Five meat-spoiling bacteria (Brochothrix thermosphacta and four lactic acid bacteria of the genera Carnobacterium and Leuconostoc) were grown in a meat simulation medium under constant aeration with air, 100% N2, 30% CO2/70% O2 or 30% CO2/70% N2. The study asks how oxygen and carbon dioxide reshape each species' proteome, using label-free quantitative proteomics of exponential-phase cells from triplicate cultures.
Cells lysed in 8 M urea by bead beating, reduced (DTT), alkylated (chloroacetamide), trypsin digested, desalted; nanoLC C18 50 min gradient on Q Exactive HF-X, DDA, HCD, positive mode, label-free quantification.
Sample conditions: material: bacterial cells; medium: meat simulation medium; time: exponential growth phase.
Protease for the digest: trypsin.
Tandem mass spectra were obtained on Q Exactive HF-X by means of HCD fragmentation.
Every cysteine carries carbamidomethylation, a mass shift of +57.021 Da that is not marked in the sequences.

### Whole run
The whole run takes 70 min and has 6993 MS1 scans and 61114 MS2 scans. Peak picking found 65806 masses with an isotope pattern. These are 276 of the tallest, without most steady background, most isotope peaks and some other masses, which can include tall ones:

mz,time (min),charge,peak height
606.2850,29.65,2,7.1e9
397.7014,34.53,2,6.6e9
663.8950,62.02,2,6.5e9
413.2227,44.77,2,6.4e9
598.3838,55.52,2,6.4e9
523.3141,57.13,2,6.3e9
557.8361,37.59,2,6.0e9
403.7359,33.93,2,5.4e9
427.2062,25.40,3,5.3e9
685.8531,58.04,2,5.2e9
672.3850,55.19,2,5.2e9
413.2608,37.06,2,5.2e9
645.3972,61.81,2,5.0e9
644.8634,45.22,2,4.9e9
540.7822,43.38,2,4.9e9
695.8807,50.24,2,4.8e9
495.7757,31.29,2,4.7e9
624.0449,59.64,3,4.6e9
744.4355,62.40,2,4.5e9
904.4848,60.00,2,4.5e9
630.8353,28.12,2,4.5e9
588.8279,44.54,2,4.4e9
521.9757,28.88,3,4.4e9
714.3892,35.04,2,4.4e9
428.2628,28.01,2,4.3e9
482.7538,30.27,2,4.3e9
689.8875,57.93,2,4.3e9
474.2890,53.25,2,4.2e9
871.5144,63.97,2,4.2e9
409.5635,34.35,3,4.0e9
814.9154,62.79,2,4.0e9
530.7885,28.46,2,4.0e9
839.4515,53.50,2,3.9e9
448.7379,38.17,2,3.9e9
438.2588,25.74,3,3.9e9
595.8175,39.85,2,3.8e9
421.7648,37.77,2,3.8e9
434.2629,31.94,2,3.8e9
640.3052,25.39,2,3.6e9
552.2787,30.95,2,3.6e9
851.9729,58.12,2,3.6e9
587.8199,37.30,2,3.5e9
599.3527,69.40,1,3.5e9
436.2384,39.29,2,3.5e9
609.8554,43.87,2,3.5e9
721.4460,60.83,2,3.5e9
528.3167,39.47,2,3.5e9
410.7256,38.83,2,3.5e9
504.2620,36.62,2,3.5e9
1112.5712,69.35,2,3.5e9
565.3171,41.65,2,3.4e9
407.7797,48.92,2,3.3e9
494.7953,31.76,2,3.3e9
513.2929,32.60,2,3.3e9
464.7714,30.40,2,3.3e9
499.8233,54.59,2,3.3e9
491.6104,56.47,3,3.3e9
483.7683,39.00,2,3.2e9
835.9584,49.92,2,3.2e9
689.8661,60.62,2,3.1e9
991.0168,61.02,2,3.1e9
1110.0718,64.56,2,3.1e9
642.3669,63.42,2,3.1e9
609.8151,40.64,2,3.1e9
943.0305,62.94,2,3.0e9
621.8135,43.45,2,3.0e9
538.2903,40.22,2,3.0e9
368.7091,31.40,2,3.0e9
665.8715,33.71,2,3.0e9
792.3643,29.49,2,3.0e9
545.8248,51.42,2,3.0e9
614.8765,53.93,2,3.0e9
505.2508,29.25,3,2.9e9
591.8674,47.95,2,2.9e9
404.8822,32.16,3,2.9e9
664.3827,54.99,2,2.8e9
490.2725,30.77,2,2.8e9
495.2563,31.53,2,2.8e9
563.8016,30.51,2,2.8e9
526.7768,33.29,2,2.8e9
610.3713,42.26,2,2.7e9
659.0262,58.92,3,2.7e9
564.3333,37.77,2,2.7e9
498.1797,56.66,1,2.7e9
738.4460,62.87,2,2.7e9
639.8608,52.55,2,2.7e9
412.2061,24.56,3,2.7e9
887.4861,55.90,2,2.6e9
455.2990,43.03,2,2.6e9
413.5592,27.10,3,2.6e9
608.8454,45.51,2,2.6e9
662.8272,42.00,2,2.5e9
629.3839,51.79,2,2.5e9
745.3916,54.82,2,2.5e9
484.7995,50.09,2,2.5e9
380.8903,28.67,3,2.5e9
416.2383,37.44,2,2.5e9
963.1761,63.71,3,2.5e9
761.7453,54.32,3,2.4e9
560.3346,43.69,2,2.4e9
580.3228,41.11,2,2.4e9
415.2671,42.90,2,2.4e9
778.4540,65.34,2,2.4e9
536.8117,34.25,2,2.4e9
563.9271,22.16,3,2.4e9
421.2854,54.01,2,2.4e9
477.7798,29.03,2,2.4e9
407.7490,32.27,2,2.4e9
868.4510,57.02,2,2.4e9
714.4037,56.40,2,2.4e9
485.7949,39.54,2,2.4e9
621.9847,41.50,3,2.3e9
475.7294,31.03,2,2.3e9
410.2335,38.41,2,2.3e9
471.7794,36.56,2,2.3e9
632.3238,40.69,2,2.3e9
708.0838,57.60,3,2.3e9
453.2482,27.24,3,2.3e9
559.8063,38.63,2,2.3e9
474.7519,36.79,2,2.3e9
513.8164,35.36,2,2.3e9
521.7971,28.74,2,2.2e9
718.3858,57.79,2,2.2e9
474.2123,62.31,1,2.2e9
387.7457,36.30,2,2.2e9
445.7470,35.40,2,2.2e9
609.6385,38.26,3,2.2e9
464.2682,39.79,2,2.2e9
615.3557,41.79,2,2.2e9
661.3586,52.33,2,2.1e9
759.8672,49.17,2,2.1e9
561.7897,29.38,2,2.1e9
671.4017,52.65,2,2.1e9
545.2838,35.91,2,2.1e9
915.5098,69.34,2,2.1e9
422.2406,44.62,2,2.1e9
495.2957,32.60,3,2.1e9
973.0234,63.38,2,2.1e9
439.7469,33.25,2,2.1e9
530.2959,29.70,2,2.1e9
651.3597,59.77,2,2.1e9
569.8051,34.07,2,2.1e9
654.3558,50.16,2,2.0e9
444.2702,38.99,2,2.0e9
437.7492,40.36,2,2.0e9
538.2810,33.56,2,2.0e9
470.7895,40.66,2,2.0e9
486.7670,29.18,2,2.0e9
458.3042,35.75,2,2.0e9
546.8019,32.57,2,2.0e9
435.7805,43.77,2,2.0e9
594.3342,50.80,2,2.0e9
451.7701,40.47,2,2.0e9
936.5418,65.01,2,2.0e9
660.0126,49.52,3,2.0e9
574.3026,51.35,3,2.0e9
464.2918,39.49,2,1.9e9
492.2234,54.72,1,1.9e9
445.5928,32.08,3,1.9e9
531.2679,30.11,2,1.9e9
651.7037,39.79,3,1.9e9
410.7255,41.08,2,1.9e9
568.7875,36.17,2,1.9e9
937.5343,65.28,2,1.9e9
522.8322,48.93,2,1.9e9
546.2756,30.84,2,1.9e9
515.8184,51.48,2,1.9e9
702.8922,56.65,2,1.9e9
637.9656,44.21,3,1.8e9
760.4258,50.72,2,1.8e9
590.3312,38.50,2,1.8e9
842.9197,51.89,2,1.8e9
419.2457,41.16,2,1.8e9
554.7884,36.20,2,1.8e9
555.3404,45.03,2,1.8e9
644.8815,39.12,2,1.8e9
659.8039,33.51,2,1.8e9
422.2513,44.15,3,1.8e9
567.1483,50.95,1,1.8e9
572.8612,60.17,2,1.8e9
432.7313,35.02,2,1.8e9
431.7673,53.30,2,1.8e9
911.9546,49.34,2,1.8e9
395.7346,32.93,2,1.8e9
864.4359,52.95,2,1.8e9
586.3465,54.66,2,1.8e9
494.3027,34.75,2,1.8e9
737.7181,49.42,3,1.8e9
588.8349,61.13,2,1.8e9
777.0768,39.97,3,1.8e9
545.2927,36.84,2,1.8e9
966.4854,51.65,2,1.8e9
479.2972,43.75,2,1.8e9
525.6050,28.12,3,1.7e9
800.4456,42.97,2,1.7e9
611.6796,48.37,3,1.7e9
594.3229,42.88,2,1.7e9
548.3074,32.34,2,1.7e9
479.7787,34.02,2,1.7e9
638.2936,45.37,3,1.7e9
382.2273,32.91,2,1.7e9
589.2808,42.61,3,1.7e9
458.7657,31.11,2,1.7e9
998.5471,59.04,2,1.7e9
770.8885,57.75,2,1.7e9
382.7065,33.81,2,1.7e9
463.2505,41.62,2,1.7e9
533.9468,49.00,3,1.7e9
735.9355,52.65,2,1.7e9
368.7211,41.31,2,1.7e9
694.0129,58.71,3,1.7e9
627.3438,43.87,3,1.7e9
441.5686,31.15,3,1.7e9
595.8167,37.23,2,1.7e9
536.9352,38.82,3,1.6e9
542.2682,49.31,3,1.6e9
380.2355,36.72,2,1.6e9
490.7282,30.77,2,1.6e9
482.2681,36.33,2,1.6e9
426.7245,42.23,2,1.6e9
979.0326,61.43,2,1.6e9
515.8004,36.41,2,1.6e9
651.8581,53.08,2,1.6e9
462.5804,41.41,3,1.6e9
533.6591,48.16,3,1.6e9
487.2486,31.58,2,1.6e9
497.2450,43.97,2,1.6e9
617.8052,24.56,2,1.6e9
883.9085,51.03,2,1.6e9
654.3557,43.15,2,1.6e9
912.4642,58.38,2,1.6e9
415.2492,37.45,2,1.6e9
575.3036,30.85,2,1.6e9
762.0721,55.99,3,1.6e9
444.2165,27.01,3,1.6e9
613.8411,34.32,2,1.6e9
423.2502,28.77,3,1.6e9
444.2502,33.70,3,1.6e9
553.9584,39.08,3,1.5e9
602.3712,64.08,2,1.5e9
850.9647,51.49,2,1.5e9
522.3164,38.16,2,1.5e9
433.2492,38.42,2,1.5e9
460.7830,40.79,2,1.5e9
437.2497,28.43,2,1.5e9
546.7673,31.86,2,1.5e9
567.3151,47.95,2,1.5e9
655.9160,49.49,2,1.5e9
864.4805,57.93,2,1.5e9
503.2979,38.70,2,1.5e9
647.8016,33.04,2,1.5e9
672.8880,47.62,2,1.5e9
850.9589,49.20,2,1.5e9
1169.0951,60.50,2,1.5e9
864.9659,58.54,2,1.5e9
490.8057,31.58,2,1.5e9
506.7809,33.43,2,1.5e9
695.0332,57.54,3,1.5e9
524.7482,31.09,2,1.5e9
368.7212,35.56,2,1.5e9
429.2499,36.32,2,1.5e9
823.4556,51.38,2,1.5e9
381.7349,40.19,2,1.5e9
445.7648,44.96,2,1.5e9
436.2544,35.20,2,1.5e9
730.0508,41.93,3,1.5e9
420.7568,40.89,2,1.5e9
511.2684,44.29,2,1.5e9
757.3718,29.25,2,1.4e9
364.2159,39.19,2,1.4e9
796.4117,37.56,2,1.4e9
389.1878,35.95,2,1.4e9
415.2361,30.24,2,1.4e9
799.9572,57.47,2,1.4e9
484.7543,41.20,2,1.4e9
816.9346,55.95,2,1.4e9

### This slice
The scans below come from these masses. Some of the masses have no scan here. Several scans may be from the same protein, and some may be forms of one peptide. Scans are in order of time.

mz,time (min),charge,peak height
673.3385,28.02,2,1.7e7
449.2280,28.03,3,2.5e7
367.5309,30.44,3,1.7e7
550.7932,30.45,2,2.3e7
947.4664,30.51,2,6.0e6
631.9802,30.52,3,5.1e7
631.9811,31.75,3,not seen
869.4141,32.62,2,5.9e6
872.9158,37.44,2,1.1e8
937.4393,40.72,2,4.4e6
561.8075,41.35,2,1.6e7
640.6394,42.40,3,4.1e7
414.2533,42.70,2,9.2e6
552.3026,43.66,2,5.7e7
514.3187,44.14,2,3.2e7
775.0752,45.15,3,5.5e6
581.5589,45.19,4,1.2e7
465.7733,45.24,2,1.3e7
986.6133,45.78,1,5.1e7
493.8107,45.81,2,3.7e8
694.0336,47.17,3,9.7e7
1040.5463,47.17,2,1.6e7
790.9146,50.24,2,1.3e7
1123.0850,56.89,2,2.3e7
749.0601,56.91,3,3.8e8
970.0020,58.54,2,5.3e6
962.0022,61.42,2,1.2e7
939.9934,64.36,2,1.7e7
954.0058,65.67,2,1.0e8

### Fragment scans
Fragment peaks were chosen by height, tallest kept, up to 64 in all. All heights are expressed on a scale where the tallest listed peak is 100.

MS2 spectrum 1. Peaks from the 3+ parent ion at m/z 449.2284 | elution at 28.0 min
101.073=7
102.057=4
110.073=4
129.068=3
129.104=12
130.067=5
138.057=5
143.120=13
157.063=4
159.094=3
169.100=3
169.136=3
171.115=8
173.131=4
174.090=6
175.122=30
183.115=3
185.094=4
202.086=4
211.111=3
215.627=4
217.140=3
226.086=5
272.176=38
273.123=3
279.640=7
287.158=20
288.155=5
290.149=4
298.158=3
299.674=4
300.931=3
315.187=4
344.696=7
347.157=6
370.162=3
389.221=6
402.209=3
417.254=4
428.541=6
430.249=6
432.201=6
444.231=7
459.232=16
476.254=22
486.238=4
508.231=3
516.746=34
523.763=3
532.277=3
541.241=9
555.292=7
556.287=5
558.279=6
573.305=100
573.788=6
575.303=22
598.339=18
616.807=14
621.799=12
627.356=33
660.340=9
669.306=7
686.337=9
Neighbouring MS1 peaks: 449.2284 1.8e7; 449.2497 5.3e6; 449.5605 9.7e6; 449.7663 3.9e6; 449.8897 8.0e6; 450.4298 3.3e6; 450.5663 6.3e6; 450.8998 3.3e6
Best hit: KWENQSPSVDR
Posterior probability: 99%
Other contenders: nothing close
From: XRE family transcriptional regulator (CKN69_05220, A0A2R8A411)
Marked peaks: Imm-Q 101.073 | Imm-E 102.057 | Imm-W 159.094 | y1 175.122 | y2-NH3 273.123 | b4^2 279.640 | y5^2 287.158 | y2 290.149 | b2-NH3 298.158 | b2 315.187 | y3 389.221 | b3 444.231 | y4-NH3 459.232 | y4 476.254 | y5-H2O 555.292 | y5-NH3 556.287 | b4 558.279 | y5 573.305 | y6 660.340 | b5-NH3 669.306 | b5 686.337

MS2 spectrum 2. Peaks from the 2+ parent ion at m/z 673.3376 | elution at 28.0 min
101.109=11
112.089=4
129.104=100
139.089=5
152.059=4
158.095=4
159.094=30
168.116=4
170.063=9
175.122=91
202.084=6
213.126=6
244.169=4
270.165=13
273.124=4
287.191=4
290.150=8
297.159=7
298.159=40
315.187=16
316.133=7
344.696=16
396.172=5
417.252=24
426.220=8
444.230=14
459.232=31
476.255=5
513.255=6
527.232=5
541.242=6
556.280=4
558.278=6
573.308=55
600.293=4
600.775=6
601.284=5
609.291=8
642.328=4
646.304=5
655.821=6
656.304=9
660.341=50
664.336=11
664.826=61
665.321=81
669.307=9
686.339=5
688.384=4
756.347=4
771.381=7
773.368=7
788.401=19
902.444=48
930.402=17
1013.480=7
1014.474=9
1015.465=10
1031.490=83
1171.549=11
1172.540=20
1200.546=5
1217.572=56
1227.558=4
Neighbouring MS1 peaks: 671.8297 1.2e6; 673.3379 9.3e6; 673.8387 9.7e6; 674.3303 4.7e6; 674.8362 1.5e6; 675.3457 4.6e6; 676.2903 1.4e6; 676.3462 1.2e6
The same neutral mass as scan 1, at another charge and at about the same time. Shared peaks include that scan's b3, b4, b5, y1, y2, y4, y5 and y6.
Best hit: KWENQSPSVDR
Posterior probability: 99%
Other contenders: nothing close
From: XRE family transcriptional regulator (CKN69_05220, A0A2R8A411)
Marked peaks: a1 101.109 | Imm-R-NH3 112.089 | y1-NH3 158.095 | Imm-W 159.094 | y1 175.122 | y2-NH3 273.124 | a2 287.191 | y2 290.150 | b2-NH3 298.159 | b2 315.187 | internal WE 316.133 | b3-H2O 426.220 | b3 444.230 | y4 476.255 | y5-NH3 556.280 | b4 558.278 | y5 573.308 | y10-NH3^2 600.775 | y10^2 609.291 | y6-H2O 642.328 | y6 660.341 | prec-H2O^2 664.336 | prec-NH3^2 664.826 | b5-NH3 669.307 | b5 686.339 | b6-NH3 756.347 | y7-NH3 771.381 | b6 773.368 | y7 788.401 | y8 902.444 | y9-H2O 1013.480 | y9 1031.490 | b10 1171.549 | y10-NH3 1200.546 | y10 1217.572
Probably co-isolated: NSLDNDRDIER [z=2] - b2 202.084 | y3 417.252 | y5 688.384 | b8 930.402 | b10 1172.540

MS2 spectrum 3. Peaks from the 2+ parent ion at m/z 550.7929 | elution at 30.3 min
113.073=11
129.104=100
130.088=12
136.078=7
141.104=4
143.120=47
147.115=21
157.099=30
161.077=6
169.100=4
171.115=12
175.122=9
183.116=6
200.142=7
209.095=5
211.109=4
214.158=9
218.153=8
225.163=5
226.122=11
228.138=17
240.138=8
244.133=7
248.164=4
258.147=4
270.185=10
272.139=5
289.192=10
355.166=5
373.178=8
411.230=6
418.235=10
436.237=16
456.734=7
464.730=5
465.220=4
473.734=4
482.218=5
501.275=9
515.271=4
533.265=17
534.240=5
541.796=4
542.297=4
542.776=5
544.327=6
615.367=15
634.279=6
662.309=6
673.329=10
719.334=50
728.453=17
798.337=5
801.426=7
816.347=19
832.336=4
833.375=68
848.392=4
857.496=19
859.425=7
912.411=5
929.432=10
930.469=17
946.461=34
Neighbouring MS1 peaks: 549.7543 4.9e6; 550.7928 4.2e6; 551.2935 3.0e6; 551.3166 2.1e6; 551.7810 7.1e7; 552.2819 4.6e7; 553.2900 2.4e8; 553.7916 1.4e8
Best hit: AVEKFDYTK
Posterior probability: 99%
Other contenders: nothing close
From: RNA polymerase sigma factor SigA (sigA, A0A2R7ZZI4)
Marked peaks: y1-H2O 129.104 | y1-NH3 130.088 | Imm-Y 136.078 | a2 143.120 | y1 147.115 | b2 171.115 | y2 248.164 | y3 411.230 | y7-H2O^2 456.734 | y8^2 515.271 | y5 673.329 | y6 801.426 | y7 930.469
Probably co-isolated: GVLNGEDEAAK [z=2] - b2 157.099 | y2 218.153 | b3 270.185 | y3 289.192 | y4 418.235 | y5 533.265 | y6 662.309 | y7 719.334 | y8 833.375 | y9 946.461

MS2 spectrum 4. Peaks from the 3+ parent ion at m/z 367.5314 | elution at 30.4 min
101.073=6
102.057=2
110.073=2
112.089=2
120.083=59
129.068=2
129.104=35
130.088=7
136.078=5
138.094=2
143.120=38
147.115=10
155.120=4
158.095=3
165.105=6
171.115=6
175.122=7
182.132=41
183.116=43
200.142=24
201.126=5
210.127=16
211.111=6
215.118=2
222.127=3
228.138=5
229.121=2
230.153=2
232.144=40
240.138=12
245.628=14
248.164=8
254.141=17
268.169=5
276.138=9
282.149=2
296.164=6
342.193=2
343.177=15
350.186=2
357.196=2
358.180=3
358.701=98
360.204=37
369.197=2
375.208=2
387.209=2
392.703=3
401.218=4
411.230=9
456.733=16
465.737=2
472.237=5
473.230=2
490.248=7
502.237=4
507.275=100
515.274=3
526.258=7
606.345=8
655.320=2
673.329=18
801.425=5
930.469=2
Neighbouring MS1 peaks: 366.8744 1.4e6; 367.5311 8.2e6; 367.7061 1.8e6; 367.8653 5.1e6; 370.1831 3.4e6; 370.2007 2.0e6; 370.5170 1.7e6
Same neutral mass as scan 3, in a different charge state and at about the same time. The peaks in common include that scan's b2, y1, y2, y3, y5, y6, y7 and y8^2.
Best hit: AVEKFDYTK
Posterior probability: 99%
Other contenders: nothing close
From: RNA polymerase sigma factor SigA (sigA, A0A2R7ZZI4)
Marked peaks: Imm-E 102.057 | Imm-F 120.083 | y1-H2O 129.104 | y1-NH3 130.088 | Imm-Y 136.078 | a2 143.120 | y1 147.115 | b2 171.115 | y2-H2O 230.153 | y2 248.164 | b3-H2O 282.149 | y6-NH3^2 392.703 | y6^2 401.218 | y3 411.230 | y7-H2O^2 456.733 | y7^2 465.737 | y8^2 515.274 | y4 526.258 | y5-H2O 655.320 | y5 673.329 | y6 801.425 | y7 930.469

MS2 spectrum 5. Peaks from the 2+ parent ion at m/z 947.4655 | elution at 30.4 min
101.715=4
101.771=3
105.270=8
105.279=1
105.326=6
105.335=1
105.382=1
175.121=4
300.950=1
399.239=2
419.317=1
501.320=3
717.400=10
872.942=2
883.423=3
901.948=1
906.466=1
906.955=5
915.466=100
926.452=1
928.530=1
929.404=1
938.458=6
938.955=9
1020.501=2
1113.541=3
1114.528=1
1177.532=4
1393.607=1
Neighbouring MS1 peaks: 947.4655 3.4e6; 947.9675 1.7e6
Best hit: RLEAM(ox)QESTDSEVQVR
Posterior probability: 90%
Other contenders: nothing close
From: DUF1797 domain-containing protein (CKN69_07990, A0A2R7ZZF7)
Marked peaks: y1 175.121 | b3 399.239 | y4 501.320 | y6 717.400 | y8-H2O 915.466 | prec-H2O^2 938.458 | prec-NH3^2 938.955 | y9 1020.501 | b10 1177.532 | b12 1393.607

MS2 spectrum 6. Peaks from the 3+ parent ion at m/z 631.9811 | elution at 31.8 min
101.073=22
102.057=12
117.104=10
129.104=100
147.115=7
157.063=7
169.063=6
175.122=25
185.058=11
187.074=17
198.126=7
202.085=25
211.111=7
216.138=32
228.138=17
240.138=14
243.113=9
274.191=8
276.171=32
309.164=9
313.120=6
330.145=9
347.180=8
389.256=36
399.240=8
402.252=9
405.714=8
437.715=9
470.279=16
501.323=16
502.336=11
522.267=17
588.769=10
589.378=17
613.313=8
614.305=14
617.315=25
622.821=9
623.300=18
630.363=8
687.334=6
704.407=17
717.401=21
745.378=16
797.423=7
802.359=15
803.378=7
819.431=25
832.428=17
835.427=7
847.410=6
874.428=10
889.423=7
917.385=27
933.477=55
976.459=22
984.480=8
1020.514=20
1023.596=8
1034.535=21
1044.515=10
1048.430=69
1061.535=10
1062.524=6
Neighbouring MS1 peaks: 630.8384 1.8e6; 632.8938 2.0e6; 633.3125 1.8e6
Same neutral mass as scan 5, in a different charge state. Recurring here: scan 5's b3, y1, y4, y6 and y9.
Best hit: RLEAM(ox)QESTDSEVQVR
Posterior probability: 99%
Other contenders: nothing close
From: DUF1797 domain-containing protein (CKN69_07990, A0A2R7ZZF7)
Marked peaks: Imm-Q 101.073 | Imm-E 102.057 | y1 175.122 | y2 274.191 | b5^2 309.164 | b3 399.240 | y3 402.252 | b7^2 437.715 | b4 470.279 | y4 501.323 | b5 617.315 | y5 630.363 | y6 717.401 | b6 745.378 | b14-NH3^2 802.359 | y7 832.428 | b7 874.428 | y8 933.477 | y9 1020.514

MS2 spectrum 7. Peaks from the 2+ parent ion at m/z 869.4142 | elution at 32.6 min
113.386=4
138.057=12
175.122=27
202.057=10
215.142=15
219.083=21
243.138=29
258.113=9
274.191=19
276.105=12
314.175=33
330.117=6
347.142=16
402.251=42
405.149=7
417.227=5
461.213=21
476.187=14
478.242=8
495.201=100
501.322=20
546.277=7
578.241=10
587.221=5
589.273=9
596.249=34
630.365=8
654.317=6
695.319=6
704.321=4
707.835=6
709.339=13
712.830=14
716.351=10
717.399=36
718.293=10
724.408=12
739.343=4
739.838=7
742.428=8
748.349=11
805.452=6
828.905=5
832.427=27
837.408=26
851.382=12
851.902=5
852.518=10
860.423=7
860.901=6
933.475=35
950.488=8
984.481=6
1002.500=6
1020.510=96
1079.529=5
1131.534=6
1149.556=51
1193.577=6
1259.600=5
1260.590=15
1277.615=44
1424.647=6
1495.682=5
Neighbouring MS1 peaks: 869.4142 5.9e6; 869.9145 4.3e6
Against scan 5, this peptide measures about 156.10 Da lighter. Recurring here: scan 5's y1, y4, y6 and y9. Shifted by that mass: scan 5's b3 to 243.138 (b2 here).
Best hit: LEAM(ox)QESTDSEVQVR
Posterior probability: 99%
Other contenders: nothing close
From: DUF1797 domain-containing protein (CKN69_07990, A0A2R7ZZF7)
Marked peaks: y1 175.122 | a2 215.142 | internal AM(ox) 219.083 | b2 243.138 | internal QE 258.113 | y2 274.191 | internal M(ox)Q 276.105 | b3 314.175 | internal AM(ox)Q 347.142 | y3 402.251 | internal M(ox)QE 405.149 | b4 461.213 | internal EAM(ox)Q 476.187 | y4 501.322 | b5 589.273 | y5 630.365 | b6-CH4SO 654.317 | y12-NH3^2 704.321 | y12^2 712.830 | y13-CH4SO^2 716.351 | y6 717.399 | y13-H2O^2 739.343 | y13-NH3^2 739.838 | y13^2 748.349 | y7 832.427 | prec-NH3^2 860.901 | y8 933.475 | y9-H2O 1002.500 | y9 1020.510 | y10-H2O 1131.534 | y10 1149.556 | y11-H2O 1259.600 | y11-NH3 1260.590 | y11 1277.615 | y12 1424.647 | y13 1495.682

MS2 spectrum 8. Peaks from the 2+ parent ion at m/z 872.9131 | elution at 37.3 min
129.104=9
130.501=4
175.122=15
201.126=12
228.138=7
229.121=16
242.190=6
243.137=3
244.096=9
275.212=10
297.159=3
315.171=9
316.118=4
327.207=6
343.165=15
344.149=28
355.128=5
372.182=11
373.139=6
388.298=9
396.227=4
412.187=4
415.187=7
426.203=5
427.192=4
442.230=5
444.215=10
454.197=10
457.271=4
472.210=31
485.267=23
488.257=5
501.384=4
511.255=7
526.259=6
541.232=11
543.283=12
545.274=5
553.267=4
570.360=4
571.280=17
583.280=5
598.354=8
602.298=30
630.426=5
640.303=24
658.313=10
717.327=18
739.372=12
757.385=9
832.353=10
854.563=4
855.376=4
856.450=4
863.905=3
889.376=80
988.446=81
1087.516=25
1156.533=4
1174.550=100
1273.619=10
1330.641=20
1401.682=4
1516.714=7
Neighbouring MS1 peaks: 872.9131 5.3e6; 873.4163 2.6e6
Best hit: VEDAGVSVVGDDGGPTDR
Posterior probability: 99%
Other contenders: nothing close
From: RNA polymerase sigma factor SigA (sigA, A0A2R7ZZI4)
Marked peaks: y1 175.122 | a2 201.126 | internal AGV 228.138 | b2 229.121 | internal DAG 244.096 | internal AGVS 315.171 | internal EDA 316.118 | internal DAGV 343.165 | b3 344.149 | internal EDAG 373.139 | b4 415.187 | a5 444.215 | b5-H2O 454.197 | b5 472.210 | y4 488.257 | a6 543.283 | y5 545.274 | b6-H2O 553.267 | b6 571.280 | y6 602.298 | b7-H2O 640.303 | b7 658.313 | y7 717.327 | b8-H2O 739.372 | b8 757.385 | y8 832.353 | b9 856.450 | prec-H2O^2 863.905 | y9 889.376 | y10 988.446 | y11 1087.516 | y12-H2O 1156.533 | y12 1174.550 | y13 1273.619 | y14 1330.641 | y15 1401.682 | y16 1516.714

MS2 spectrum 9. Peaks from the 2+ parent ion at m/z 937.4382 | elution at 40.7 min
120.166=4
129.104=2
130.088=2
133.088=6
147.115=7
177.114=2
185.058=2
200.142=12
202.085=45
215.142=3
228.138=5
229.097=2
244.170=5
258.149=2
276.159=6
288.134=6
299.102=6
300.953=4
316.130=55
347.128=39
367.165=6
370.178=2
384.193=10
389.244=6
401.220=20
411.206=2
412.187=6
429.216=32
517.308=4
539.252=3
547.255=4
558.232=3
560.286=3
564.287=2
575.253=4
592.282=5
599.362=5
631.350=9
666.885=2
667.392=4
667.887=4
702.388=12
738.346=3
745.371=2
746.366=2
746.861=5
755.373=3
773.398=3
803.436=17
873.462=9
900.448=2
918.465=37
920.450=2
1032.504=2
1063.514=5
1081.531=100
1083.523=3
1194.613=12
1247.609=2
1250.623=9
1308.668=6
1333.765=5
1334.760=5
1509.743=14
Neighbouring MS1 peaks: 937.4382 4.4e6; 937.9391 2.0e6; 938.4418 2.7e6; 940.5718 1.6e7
Best hit: none found

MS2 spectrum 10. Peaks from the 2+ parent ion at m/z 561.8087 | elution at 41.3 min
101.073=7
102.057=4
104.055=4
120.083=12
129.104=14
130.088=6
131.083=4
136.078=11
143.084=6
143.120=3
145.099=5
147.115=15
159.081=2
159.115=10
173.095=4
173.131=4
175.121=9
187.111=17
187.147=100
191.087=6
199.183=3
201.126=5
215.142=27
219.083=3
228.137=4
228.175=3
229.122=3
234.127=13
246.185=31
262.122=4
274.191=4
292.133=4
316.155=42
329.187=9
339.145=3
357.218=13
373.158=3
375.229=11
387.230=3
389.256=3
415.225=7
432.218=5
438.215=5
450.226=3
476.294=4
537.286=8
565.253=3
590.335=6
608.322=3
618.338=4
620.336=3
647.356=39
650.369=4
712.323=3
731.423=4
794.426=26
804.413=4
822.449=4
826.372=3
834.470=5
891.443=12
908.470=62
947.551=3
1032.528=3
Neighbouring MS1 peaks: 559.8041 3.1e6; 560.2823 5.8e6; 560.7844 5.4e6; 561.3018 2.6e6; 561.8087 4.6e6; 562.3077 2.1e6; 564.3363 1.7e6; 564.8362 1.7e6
Best hit: TLNFGNSTIR
Posterior probability: 99%
Other contenders: nothing close
From: XRE family transcriptional regulator (CKN69_05220, A0A2R8A411)
Marked peaks: Imm-F 120.083 | y1 175.121 | a2 187.147 | b2 215.142 | internal LN 228.137 | internal NF-CO 234.127 | internal NF 262.122 | b3 329.187 | y3 389.256 | y4 476.294 | y5 590.335 | y6 647.356 | y7 794.426 | y8-NH3 891.443 | y8 908.470

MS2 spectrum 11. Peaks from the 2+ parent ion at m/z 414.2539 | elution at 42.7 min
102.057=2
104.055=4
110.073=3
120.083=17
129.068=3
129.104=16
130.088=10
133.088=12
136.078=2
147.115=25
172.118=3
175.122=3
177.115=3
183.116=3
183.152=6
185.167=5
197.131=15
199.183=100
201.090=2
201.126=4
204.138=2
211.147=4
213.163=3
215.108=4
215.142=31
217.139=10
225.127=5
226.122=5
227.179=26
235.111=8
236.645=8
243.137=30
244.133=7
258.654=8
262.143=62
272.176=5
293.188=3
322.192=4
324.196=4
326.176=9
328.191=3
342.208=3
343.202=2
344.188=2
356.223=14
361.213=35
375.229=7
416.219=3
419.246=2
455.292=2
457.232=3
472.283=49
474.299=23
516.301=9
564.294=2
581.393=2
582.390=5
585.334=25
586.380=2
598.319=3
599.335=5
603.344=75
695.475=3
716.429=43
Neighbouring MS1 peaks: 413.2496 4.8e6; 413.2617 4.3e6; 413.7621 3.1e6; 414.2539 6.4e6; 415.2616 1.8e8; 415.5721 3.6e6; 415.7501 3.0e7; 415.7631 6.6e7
Best hit: EILPLDK
Posterior probability: 95%
Other contenders: nothing close
From: Gamma-glutamylcyclotransferase (MX635_08650, A0AAW8REC7)
Marked peaks: a1 102.057 | y1-H2O 129.104 | y1-NH3 130.088 | y1 147.115 | a2 215.142 | b2-H2O 225.127 | y4^2 236.645 | b2 243.137 | y2-H2O 244.133 | y2 262.143 | y5^2 293.188 | internal PLD 326.176 | b3 356.223 | y3 375.229 | y4 472.283

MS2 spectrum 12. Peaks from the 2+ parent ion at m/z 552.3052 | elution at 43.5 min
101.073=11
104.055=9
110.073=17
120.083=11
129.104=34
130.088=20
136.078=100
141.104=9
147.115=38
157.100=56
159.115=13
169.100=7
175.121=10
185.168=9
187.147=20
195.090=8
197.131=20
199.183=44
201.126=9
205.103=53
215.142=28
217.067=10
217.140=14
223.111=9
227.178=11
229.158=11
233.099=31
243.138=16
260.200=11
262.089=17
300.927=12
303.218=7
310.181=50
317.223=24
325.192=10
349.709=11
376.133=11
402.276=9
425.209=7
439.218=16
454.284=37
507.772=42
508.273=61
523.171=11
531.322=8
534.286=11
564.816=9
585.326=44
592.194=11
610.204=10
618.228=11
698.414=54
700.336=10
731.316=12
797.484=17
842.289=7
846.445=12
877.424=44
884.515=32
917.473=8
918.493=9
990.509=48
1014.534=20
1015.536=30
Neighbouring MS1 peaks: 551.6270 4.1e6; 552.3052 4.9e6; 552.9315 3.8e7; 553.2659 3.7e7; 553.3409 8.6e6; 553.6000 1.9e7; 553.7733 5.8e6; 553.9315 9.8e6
Best hit: unidentified

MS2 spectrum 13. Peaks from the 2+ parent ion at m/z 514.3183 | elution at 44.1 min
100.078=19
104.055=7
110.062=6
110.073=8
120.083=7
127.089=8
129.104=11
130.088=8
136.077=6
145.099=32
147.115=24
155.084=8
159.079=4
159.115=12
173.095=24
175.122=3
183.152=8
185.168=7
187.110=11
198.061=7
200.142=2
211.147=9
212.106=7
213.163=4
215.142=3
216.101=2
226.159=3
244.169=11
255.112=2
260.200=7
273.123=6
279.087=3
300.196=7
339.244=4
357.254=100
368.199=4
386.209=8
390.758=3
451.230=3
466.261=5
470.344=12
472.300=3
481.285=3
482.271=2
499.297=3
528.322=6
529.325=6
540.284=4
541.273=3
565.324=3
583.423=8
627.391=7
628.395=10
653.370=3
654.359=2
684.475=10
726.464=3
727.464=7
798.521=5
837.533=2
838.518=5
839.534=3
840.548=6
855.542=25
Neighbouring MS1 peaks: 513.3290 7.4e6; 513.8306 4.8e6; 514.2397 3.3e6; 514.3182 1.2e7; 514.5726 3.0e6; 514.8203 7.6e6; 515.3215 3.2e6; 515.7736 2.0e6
Best hit: ATGNTLIPLK
Posterior probability: 99%
Other contenders: nothing close
From: SsrA-binding protein (smpB, A0A2R7ZY78)
Marked peaks: y1-H2O 129.104 | y1-NH3 130.088 | a2 145.099 | y1 147.115 | b2-H2O 155.084 | internal TG 159.079 | b2 173.095 | internal IP-CO 183.152 | internal IP 211.147 | b3-H2O 212.106 | internal TL 215.142 | internal NT 216.101 | internal TGN-H2O 255.112 | y2 260.200 | internal TGN 273.123 | y3-H2O 339.244 | y3 357.254 | internal GNTL 386.209 | y7-H2O^2 390.758 | y4 470.344 | b6-H2O 540.284 | b6-NH3 541.273 | y5 583.423 | b7-H2O 653.370 | b7-NH3 654.359 | y6 684.475 | y7 798.521 | y8-H2O 837.533 | y8-NH3 838.518 | y8 855.542
Probably co-isolated: SVIVVGPNLK [z=2] - b2 187.110 | b3 300.196 | y5 528.322 | y6 627.391 | y7 726.464

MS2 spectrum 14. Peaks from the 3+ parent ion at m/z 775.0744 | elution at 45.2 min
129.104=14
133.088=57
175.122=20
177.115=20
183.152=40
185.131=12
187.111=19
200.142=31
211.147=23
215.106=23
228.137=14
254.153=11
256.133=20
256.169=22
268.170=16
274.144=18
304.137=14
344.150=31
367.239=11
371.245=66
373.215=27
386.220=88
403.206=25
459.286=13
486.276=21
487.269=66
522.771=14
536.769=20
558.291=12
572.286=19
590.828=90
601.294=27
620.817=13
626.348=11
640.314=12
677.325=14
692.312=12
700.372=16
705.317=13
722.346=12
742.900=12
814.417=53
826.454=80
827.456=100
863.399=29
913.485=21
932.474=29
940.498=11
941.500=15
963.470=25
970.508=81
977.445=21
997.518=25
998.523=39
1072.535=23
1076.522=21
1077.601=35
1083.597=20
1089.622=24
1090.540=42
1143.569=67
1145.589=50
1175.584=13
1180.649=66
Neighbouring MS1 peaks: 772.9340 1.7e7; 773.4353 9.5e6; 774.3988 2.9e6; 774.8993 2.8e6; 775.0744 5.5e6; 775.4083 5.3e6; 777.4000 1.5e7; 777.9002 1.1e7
Best hit: DKEKEEELAAPIGVNVDDPVR
Posterior probability: 99%
Other contenders: nothing close
From: RNA polymerase sigma factor SigA (sigA, A0A2R7ZZI4)
Marked peaks: y1 175.122 | internal PIG 268.170 | internal PIGV 367.239 | y3 371.245 | y4 486.276 | b9^2 536.769 | b10^2 572.286 | y11^2 590.828 | b11^2 620.817 | y12^2 626.348 | y6 700.372 | y7 814.417 | y8 913.485 | y9 970.508 | b9 1072.535 | y10 1083.597 | b10 1143.569 | y11 1180.649
Probably co-isolated: VGVM(ox)FGNPEITPGGR [z=2] - b3 256.169 | y4 386.220 | b4 403.206 | y5 487.269 | y8 826.454 | y9 940.498 | y10 997.518

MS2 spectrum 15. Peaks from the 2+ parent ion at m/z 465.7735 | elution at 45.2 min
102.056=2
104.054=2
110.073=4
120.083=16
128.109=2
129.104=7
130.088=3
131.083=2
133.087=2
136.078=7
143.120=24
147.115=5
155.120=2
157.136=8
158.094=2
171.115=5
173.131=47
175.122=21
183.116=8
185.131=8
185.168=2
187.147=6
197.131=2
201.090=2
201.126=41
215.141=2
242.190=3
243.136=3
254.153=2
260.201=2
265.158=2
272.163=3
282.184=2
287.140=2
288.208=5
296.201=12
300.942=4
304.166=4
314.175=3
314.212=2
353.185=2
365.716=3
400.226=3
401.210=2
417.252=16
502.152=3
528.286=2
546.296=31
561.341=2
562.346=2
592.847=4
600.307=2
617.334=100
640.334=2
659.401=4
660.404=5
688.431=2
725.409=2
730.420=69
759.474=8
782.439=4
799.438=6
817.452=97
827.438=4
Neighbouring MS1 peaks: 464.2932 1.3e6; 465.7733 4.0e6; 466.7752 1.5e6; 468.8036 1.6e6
Best hit: ISIAELER
Posterior probability: 99%
Other contenders: nothing close
From: XRE family transcriptional regulator (CKN69_05220, A0A2R8A411)
Marked peaks: Imm-E 102.056 | internal IA-CO 157.136 | y1-NH3 158.094 | a2 173.131 | y1 175.122 | b2-H2O 183.116 | internal IA 185.131 | internal AE 201.090 | b2 201.126 | internal EL-CO 215.141 | internal EL 243.136 | internal SIA-H2O 254.153 | internal SIA 272.163 | y2-NH3 287.140 | b3-H2O 296.201 | y2 304.166 | internal IAE 314.175 | b3 314.212 | y6^2 365.716 | y3-NH3 400.226 | internal SIAE 401.210 | y3 417.252 | y4-H2O 528.286 | y4 546.296 | y5-NH3 600.307 | y5 617.334 | y6 730.420 | y7-H2O 799.438 | y7 817.452

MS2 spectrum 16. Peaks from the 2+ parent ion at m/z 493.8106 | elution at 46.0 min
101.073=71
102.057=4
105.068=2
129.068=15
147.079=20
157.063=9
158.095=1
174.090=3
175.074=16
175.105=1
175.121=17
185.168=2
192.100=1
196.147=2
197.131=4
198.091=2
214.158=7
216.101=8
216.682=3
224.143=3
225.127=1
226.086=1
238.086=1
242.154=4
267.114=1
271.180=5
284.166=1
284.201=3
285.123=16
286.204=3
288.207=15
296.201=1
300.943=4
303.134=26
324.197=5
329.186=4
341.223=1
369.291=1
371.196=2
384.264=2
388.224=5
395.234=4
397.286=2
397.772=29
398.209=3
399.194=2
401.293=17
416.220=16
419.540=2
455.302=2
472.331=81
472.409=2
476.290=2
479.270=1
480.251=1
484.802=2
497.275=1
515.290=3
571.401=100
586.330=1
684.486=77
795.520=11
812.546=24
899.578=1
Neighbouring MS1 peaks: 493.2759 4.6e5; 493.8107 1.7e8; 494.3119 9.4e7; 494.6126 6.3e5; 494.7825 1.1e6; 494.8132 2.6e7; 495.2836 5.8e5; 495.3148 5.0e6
Best hit: SSQLVAIIR
Posterior probability: 99%
Other contenders: nothing close
From: DUF1797 domain-containing protein (CKN69_07990, A0A2R7ZZF7)
Marked peaks: Imm-Q 101.073 | a2 147.079 | b2-H2O 157.063 | y1-NH3 158.095 | b2 175.074 | y1 175.121 | internal SQ-H2O 198.091 | internal QL-CO 214.158 | internal SQ 216.101 | internal QL 242.154 | y2-NH3 271.180 | internal LVA 284.201 | b3-H2O 285.123 | y5^2 286.204 | y2 288.207 | b3 303.134 | internal SQL 329.186 | internal QLV 341.223 | y3-NH3 384.264 | a4 388.224 | internal LVAI 397.286 | b4-H2O 398.209 | b4-NH3 399.194 | y3 401.293 | b4 416.220 | y4-NH3 455.302 | y4 472.331 | prec-H2O^2 484.802 | b5-H2O 497.275 | b5 515.290 | y5 571.401 | b6 586.330 | y6 684.486 | y7-NH3 795.520 | y7 812.546 | y8 899.578

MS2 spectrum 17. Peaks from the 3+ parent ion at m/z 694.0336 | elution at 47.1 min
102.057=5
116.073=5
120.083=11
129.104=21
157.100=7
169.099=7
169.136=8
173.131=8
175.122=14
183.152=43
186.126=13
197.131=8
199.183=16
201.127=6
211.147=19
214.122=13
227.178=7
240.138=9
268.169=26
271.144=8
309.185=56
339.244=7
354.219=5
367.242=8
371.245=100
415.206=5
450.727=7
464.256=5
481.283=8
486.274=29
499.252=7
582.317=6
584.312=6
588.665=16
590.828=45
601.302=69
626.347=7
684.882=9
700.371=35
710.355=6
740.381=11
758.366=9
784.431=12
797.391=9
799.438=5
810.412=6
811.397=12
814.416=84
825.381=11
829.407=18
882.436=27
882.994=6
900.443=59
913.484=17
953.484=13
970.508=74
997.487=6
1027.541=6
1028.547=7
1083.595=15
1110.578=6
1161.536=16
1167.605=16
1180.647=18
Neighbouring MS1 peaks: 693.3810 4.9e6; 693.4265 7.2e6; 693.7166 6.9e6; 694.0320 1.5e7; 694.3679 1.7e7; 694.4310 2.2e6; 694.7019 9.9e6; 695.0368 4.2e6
Relative to scan 14, this peptide measures about 243.12 Da lighter. Shared peaks include scan 14's y6, y7, y8, y9, y10, y11, y11^2 and y12^2. Moved by the same mass, divided by the ion's charge: scan 14's b9 to 829.407 (b7 here), b9^2 to 415.206 (b7^2 here), b10 to 900.443 (b8 here), b10^2 to 450.727 (b8^2 here), b11^2 to 499.252 (b9^2 here).
Best hit: EKEEELAAPIGVNVDDPVR
Posterior probability: 99%
Other contenders: nothing close
From: RNA polymerase sigma factor SigA (sigA, A0A2R7ZZI4)
Marked peaks: a1 102.057 | internal GV-CO 129.104 | internal GV 157.100 | internal AP 169.099 | internal PV-CO 169.136 | y1 175.122 | internal PI-CO 183.152 | y3^2 186.126 | internal PV 197.131 | internal PI 211.147 | internal VN 214.122 | b2-H2O 240.138 | internal PIG 268.169 | internal GVN 271.144 | y3-NH3 354.219 | internal PIGV 367.242 | y3 371.245 | b7^2 415.206 | b8^2 450.727 | internal PIGVN 481.283 | y4 486.274 | b9^2 499.252 | y11-NH3^2 582.317 | b11^2 584.312 | y11^2 590.828 | y5 601.302 | y12^2 626.347 | y6 700.371 | b6 758.366 | y7-NH3 797.391 | b7-H2O 811.397 | y7 814.416 | b7 829.407 | b8-H2O 882.436 | b8 900.443 | y8 913.484 | b18^2 953.484 | y9 970.508 | y10 1083.595 | b10 1110.578 | b11 1167.605 | y11 1180.647

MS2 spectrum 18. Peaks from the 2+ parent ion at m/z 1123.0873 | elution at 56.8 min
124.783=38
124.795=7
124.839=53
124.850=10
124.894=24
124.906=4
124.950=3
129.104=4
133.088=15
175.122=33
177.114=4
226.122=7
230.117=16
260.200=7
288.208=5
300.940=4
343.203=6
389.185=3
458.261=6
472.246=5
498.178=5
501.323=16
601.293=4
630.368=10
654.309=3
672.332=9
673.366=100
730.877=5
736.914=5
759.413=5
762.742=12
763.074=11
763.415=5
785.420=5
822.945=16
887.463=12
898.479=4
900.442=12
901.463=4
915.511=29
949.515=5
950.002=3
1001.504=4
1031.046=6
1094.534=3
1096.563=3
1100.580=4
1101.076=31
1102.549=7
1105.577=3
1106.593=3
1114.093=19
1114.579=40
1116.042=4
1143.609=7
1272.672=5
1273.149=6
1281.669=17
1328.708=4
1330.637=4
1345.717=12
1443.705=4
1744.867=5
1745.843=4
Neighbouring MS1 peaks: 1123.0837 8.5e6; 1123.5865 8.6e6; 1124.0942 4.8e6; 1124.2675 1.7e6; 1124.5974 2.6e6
Best hit: TQIEEALDTLTDREENVLR
Posterior probability: 99%
Other contenders: nothing close
From: RNA polymerase sigma factor SigA (sigA, A0A2R7ZZI4)
Marked peaks: y1 175.122 | b2 230.117 | y2 288.208 | b3 343.203 | b4 472.246 | y4 501.323 | b5 601.293 | y5 630.368 | b6-H2O 654.309 | b6 672.332 | y11^2 673.366 | y12^2 730.877 | y6 759.413 | b7 785.420 | y14^2 822.945 | y15^2 887.463 | y7-NH3 898.479 | b8 900.442 | y7 915.511 | b9 1001.504 | b10-H2O 1096.563 | prec-H2O^2 1114.093 | b10 1114.579 | y11-NH3 1328.708 | y11 1345.717 | b15 1744.867

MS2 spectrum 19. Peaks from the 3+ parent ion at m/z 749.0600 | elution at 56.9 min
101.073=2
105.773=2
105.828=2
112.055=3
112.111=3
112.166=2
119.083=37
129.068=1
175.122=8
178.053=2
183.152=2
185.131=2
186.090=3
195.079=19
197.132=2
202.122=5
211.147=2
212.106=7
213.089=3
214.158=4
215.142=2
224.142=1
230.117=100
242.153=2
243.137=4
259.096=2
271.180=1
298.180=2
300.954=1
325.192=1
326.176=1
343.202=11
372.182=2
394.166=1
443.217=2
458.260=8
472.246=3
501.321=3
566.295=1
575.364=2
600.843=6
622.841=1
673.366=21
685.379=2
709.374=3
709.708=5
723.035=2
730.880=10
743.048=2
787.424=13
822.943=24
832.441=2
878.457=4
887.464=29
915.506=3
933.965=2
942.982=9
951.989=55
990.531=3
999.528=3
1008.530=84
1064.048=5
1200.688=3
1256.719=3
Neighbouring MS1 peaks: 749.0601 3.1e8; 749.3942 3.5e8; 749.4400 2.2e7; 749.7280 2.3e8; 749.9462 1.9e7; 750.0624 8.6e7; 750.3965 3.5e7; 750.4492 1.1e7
The same neutral mass as scan 18, at another charge and at about the same time. Shared peaks include scan 18's b4, y1, y4, y7, y11^2, y12^2, y14^2 and y15^2.
Best hit: TQIEEALDTLTDREENVLR
Posterior probability: 99%
Other contenders: nothing close
From: RNA polymerase sigma factor SigA (sigA, A0A2R7ZZI4)
Marked peaks: Imm-Q 101.073 | y1 175.122 | internal AL 185.131 | internal TL-H2O 197.132 | a2 202.122 | b2-H2O 212.106 | b2-NH3 213.089 | internal QI-CO 214.158 | internal TL 215.142 | b2 230.117 | internal QI 242.153 | internal IE 243.137 | internal EE 259.096 | y2-NH3 271.180 | b3-H2O 325.192 | b3-NH3 326.176 | b3 343.202 | internal IEE 372.182 | internal IEEA 443.217 | y7^2 458.260 | b4 472.246 | y4 501.321 | y9^2 566.295 | y10^2 622.841 | y11^2 673.366 | y12^2 730.880 | prec-H2O^3 743.048 | y13^2 787.424 | y14^2 822.943 | y15-H2O^2 878.457 | y15^2 887.464 | y7 915.506 | y16-H2O^2 942.982 | y16^2 951.989 | y17-H2O^2 999.528 | y17^2 1008.530 | y18-NH3^2 1064.048

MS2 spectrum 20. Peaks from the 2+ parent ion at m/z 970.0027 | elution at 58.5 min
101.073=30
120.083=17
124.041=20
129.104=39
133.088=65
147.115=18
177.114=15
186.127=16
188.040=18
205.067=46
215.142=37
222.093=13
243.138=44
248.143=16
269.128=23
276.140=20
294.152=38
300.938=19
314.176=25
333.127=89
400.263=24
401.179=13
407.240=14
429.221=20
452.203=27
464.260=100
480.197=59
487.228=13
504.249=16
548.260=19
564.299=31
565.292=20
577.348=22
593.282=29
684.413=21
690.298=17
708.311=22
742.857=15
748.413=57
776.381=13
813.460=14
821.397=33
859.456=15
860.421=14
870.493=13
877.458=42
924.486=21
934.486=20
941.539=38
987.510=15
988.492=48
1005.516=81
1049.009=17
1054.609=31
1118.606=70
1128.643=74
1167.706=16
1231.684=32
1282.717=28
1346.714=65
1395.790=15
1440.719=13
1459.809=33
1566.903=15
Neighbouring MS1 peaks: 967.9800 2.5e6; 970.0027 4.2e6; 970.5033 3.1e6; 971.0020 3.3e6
Best hit: GM(ox)QFLDLIQEGNIGLM(ox)K
Posterior probability: 65%
Other contenders: GM(ox)QFLDLIQEGNLGLM(ox)K [35%]
From: RNA polymerase sigma factor SigA (sigA, A0A2R7ZZI4)
Marked peaks (top candidate): Imm-Q 101.073 | Imm-F 120.083 | y1-H2O 129.104 | y1 147.115 | b2 205.067 | b3-CH4SO 269.128 | y2-H2O 276.140 | y2 294.152 | b3 333.127 | y4-CH4SO 400.263 | y3 407.240 | a4 452.203 | y4 464.260 | b4 480.197 | internal QFLD 504.249 | a5 565.292 | y5 577.348 | b5 593.282 | y7-CH4SO 684.413 | b6-H2O 690.298 | b6 708.311 | y7 748.413 | y8-CH4SO 813.460 | b7 821.397 | y15-NH3^2 859.456 | y8-NH3 860.421 | y8 877.458 | b8 934.486 | y9-H2O 987.510 | y9-NH3 988.492 | y9 1005.516 | y10-CH4SO 1054.609 | y10 1118.606 | y11 1231.684 | y12-CH4SO 1282.717 | y12 1346.714 | y13 1459.809

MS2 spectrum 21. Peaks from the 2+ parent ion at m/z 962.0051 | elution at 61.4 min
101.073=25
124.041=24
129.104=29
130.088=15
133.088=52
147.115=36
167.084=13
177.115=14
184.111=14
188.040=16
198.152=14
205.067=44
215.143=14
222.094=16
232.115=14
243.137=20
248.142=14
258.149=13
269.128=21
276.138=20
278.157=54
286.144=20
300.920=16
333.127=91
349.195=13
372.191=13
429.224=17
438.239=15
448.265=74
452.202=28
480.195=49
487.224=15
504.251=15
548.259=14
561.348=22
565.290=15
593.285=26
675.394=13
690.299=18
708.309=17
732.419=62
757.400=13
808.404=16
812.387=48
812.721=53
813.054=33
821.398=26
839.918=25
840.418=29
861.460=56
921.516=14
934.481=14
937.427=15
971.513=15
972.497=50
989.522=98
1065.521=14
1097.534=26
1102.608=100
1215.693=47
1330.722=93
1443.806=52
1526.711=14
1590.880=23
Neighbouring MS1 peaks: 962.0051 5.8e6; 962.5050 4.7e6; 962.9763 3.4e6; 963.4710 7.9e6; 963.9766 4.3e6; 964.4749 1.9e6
Best hit: GM(ox)QFLDLIQEGNIGLMK
Posterior probability: 65%
Other contenders: GM(ox)QFLDLIQEGNLGLMK [35%]
From: RNA polymerase sigma factor SigA (sigA, A0A2R7ZZI4)
Marked peaks (top candidate): Imm-Q 101.073 | y1-H2O 129.104 | y1-NH3 130.088 | y1 147.115 | b2 205.067 | internal QF-CO 248.142 | b3-CH4SO 269.128 | internal QF 276.138 | y2 278.157 | b3 333.127 | y4 448.265 | a4 452.202 | b4 480.195 | internal QFLD 504.251 | y5 561.348 | a5 565.290 | b5 593.285 | y6 675.394 | b6-H2O 690.299 | b6 708.309 | y7 732.419 | b7-CH4SO 757.400 | b7 821.398 | y8 861.460 | b8 934.481 | y9-H2O 971.513 | y9-NH3 972.497 | y9 989.522 | y10 1102.608 | y11 1215.693 | y12 1330.722 | y13 1443.806 | y14 1590.880

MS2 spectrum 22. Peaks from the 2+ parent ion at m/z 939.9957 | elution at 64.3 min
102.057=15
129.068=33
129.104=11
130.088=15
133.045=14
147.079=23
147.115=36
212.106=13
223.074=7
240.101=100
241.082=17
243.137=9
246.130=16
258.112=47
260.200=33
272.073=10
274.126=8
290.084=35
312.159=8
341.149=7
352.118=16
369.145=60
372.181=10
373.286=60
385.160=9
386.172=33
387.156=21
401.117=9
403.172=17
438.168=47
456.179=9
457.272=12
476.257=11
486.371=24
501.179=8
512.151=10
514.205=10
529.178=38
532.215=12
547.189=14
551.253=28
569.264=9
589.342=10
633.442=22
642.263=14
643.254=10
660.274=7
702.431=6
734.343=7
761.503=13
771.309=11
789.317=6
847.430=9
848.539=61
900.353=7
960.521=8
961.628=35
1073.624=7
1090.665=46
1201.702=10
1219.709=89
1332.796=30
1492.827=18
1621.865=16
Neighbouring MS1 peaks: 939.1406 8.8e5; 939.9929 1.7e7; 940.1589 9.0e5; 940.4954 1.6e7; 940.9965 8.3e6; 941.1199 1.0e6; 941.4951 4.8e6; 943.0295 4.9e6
Best hit: EQECIEELSQFILLK
Posterior probability: 99%
Other contenders: nothing close
From: XRE family transcriptional regulator (CKN69_05220, A0A2R8A411)
Marked peaks: a1 102.057 | y1-H2O 129.104 | y1-NH3 130.088 | Imm-C(cam) 133.045 | y1 147.115 | b2-H2O 240.101 | b2-NH3 241.082 | internal IE 243.137 | internal CI-CO 246.130 | b2 258.112 | y2 260.200 | internal EC-H2O 272.073 | internal CI 274.126 | internal EC 290.084 | b3-H2O 369.145 | internal IEE 372.181 | y3 373.286 | internal ECI-H2O 385.160 | b3 387.156 | internal ECI 403.172 | internal LSQF 476.257 | y4 486.371 | b4-H2O 529.178 | internal ECIE 532.215 | b4 547.189 | y5 633.442 | b5-H2O 642.263 | b5-NH3 643.254 | b5 660.274 | y6 761.503 | b6-H2O 771.309 | b6 789.317 | y7 848.539 | b7-H2O 900.353 | y8 961.628 | y9 1090.665 | y10-H2O 1201.702 | y10 1219.709 | y11 1332.796 | y12 1492.827 | y13 1621.865

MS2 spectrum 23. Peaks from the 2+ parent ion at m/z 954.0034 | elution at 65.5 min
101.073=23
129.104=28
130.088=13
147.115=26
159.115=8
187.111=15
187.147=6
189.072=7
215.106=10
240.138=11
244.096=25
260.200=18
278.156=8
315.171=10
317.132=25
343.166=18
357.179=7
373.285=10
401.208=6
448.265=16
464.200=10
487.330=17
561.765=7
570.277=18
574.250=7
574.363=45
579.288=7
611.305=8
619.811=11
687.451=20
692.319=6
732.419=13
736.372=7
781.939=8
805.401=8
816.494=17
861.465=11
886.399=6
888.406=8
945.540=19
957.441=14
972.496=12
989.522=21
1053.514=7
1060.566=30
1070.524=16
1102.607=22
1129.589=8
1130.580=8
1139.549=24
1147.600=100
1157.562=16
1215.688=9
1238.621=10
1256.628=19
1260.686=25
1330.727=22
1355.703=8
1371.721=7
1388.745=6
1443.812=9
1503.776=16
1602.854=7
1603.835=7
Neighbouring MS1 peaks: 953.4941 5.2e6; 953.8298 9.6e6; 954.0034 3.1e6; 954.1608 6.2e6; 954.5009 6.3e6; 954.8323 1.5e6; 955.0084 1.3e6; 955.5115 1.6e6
Best hit: GMQFLDLIQEGNIGLMK
Posterior probability: 60%
Other contenders: GMQFLDLIQEGNLGLMK [35%]
From: RNA polymerase sigma factor SigA (sigA, A0A2R7ZZI4)
Marked peaks (top candidate): Imm-Q 101.073 | y1-H2O 129.104 | y1-NH3 130.088 | y1 147.115 | b2 189.072 | y2 278.156 | b3 317.132 | y4 448.265 | b4 464.200 | b6 692.319 | y7 732.419 | b7 805.401 | y8 861.465 | y9-NH3 972.496 | y9 989.522 | y10 1102.607 | y11 1215.688 | y12 1330.727 | y13 1443.812
Probably co-isolated: EKLNGNDDALSVVDQLSDEEISNLLK [z=3] - y2 260.200 | y3 373.285 | y4 487.330 | y5 574.363 | y6 687.451 | y7 816.494 | b8 886.399 | y8 945.540 | b9 957.441 | y9 1060.566 | b10 1070.524 | y10 1147.600 | b11 1157.562 | b12 1256.628 | y11 1260.686 | b13 1355.703 | y12 1388.745 | y13 1503.776 | y14 1602.854

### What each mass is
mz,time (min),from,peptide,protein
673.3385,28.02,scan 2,KWENQSPSVDR,XRE family transcriptional regulator (A0A2R8A411)
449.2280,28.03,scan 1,KWENQSPSVDR,XRE family transcriptional regulator (A0A2R8A411)
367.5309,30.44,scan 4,AVEKFDYTK,sigA
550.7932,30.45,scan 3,AVEKFDYTK,sigA
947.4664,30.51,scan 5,RLEAM(ox)QESTDSEVQVR,DUF1797 domain-containing protein (A0A2R7ZZF7)
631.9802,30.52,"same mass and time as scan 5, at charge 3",RLEAM(ox)QESTDSEVQVR,DUF1797 domain-containing protein (A0A2R7ZZF7)
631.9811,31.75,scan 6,RLEAM(ox)QESTDSEVQVR,DUF1797 domain-containing protein (A0A2R7ZZF7)
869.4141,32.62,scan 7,LEAM(ox)QESTDSEVQVR,DUF1797 domain-containing protein (A0A2R7ZZF7)
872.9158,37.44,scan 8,VEDAGVSVVGDDGGPTDR,sigA
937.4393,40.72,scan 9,no label,-
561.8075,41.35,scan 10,TLNFGNSTIR,XRE family transcriptional regulator (A0A2R8A411)
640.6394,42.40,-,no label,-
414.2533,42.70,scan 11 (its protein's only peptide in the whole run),EILPLDK,Gamma-glutamylcyclotransferase (A0AAW8REC7) (rests on one peptide)
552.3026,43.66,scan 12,no label,-
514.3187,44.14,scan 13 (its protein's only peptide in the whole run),ATGNTLIPLK,smpB (rests on one peptide)
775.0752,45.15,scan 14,DKEKEEELAAPIGVNVDDPVR,sigA
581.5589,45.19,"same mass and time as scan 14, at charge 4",DKEKEEELAAPIGVNVDDPVR,sigA
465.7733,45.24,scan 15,ISIAELER,XRE family transcriptional regulator (A0A2R8A411)
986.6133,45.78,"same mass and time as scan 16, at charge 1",SSQLVAIIR,DUF1797 domain-containing protein (A0A2R7ZZF7)
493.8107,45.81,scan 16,SSQLVAIIR,DUF1797 domain-containing protein (A0A2R7ZZF7)
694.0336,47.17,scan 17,EKEEELAAPIGVNVDDPVR,sigA
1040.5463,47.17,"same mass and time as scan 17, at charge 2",EKEEELAAPIGVNVDDPVR,sigA
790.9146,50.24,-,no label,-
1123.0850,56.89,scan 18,TQIEEALDTLTDREENVLR,sigA
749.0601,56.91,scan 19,TQIEEALDTLTDREENVLR,sigA
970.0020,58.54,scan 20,GM(ox)QFLDLIQEGNIGLM(ox)K (I or L uncertain),sigA
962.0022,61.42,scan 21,GM(ox)QFLDLIQEGNIGLMK (I or L uncertain),sigA
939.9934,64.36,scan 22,EQECIEELSQFILLK,XRE family transcriptional regulator (A0A2R8A411)
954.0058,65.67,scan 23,GMQFLDLIQEGNIGLMK (I or L uncertain),sigA

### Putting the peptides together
- Scans 1, 2, 10, 15 and 22: 4 peptides of XRE family transcriptional regulator (CKN69_05220, A0A2R8A411). These scans cover residues 16-44 and 70-84 of its 116 residues.
- Scans 3, 4, 8, 14, 17, 18, 19, 20, 21 and 23: 6 peptides of RNA polymerase sigma factor SigA (sigA, A0A2R7ZZI4). These scans cover residues 56-73, 85-105, 159-184 and 303-321 of its 372 residues.
- Scans 5, 6, 7 and 16: 3 peptides of DUF1797 domain-containing protein (CKN69_07990, A0A2R7ZZF7). These scans cover residues 3-27 of its 77 residues.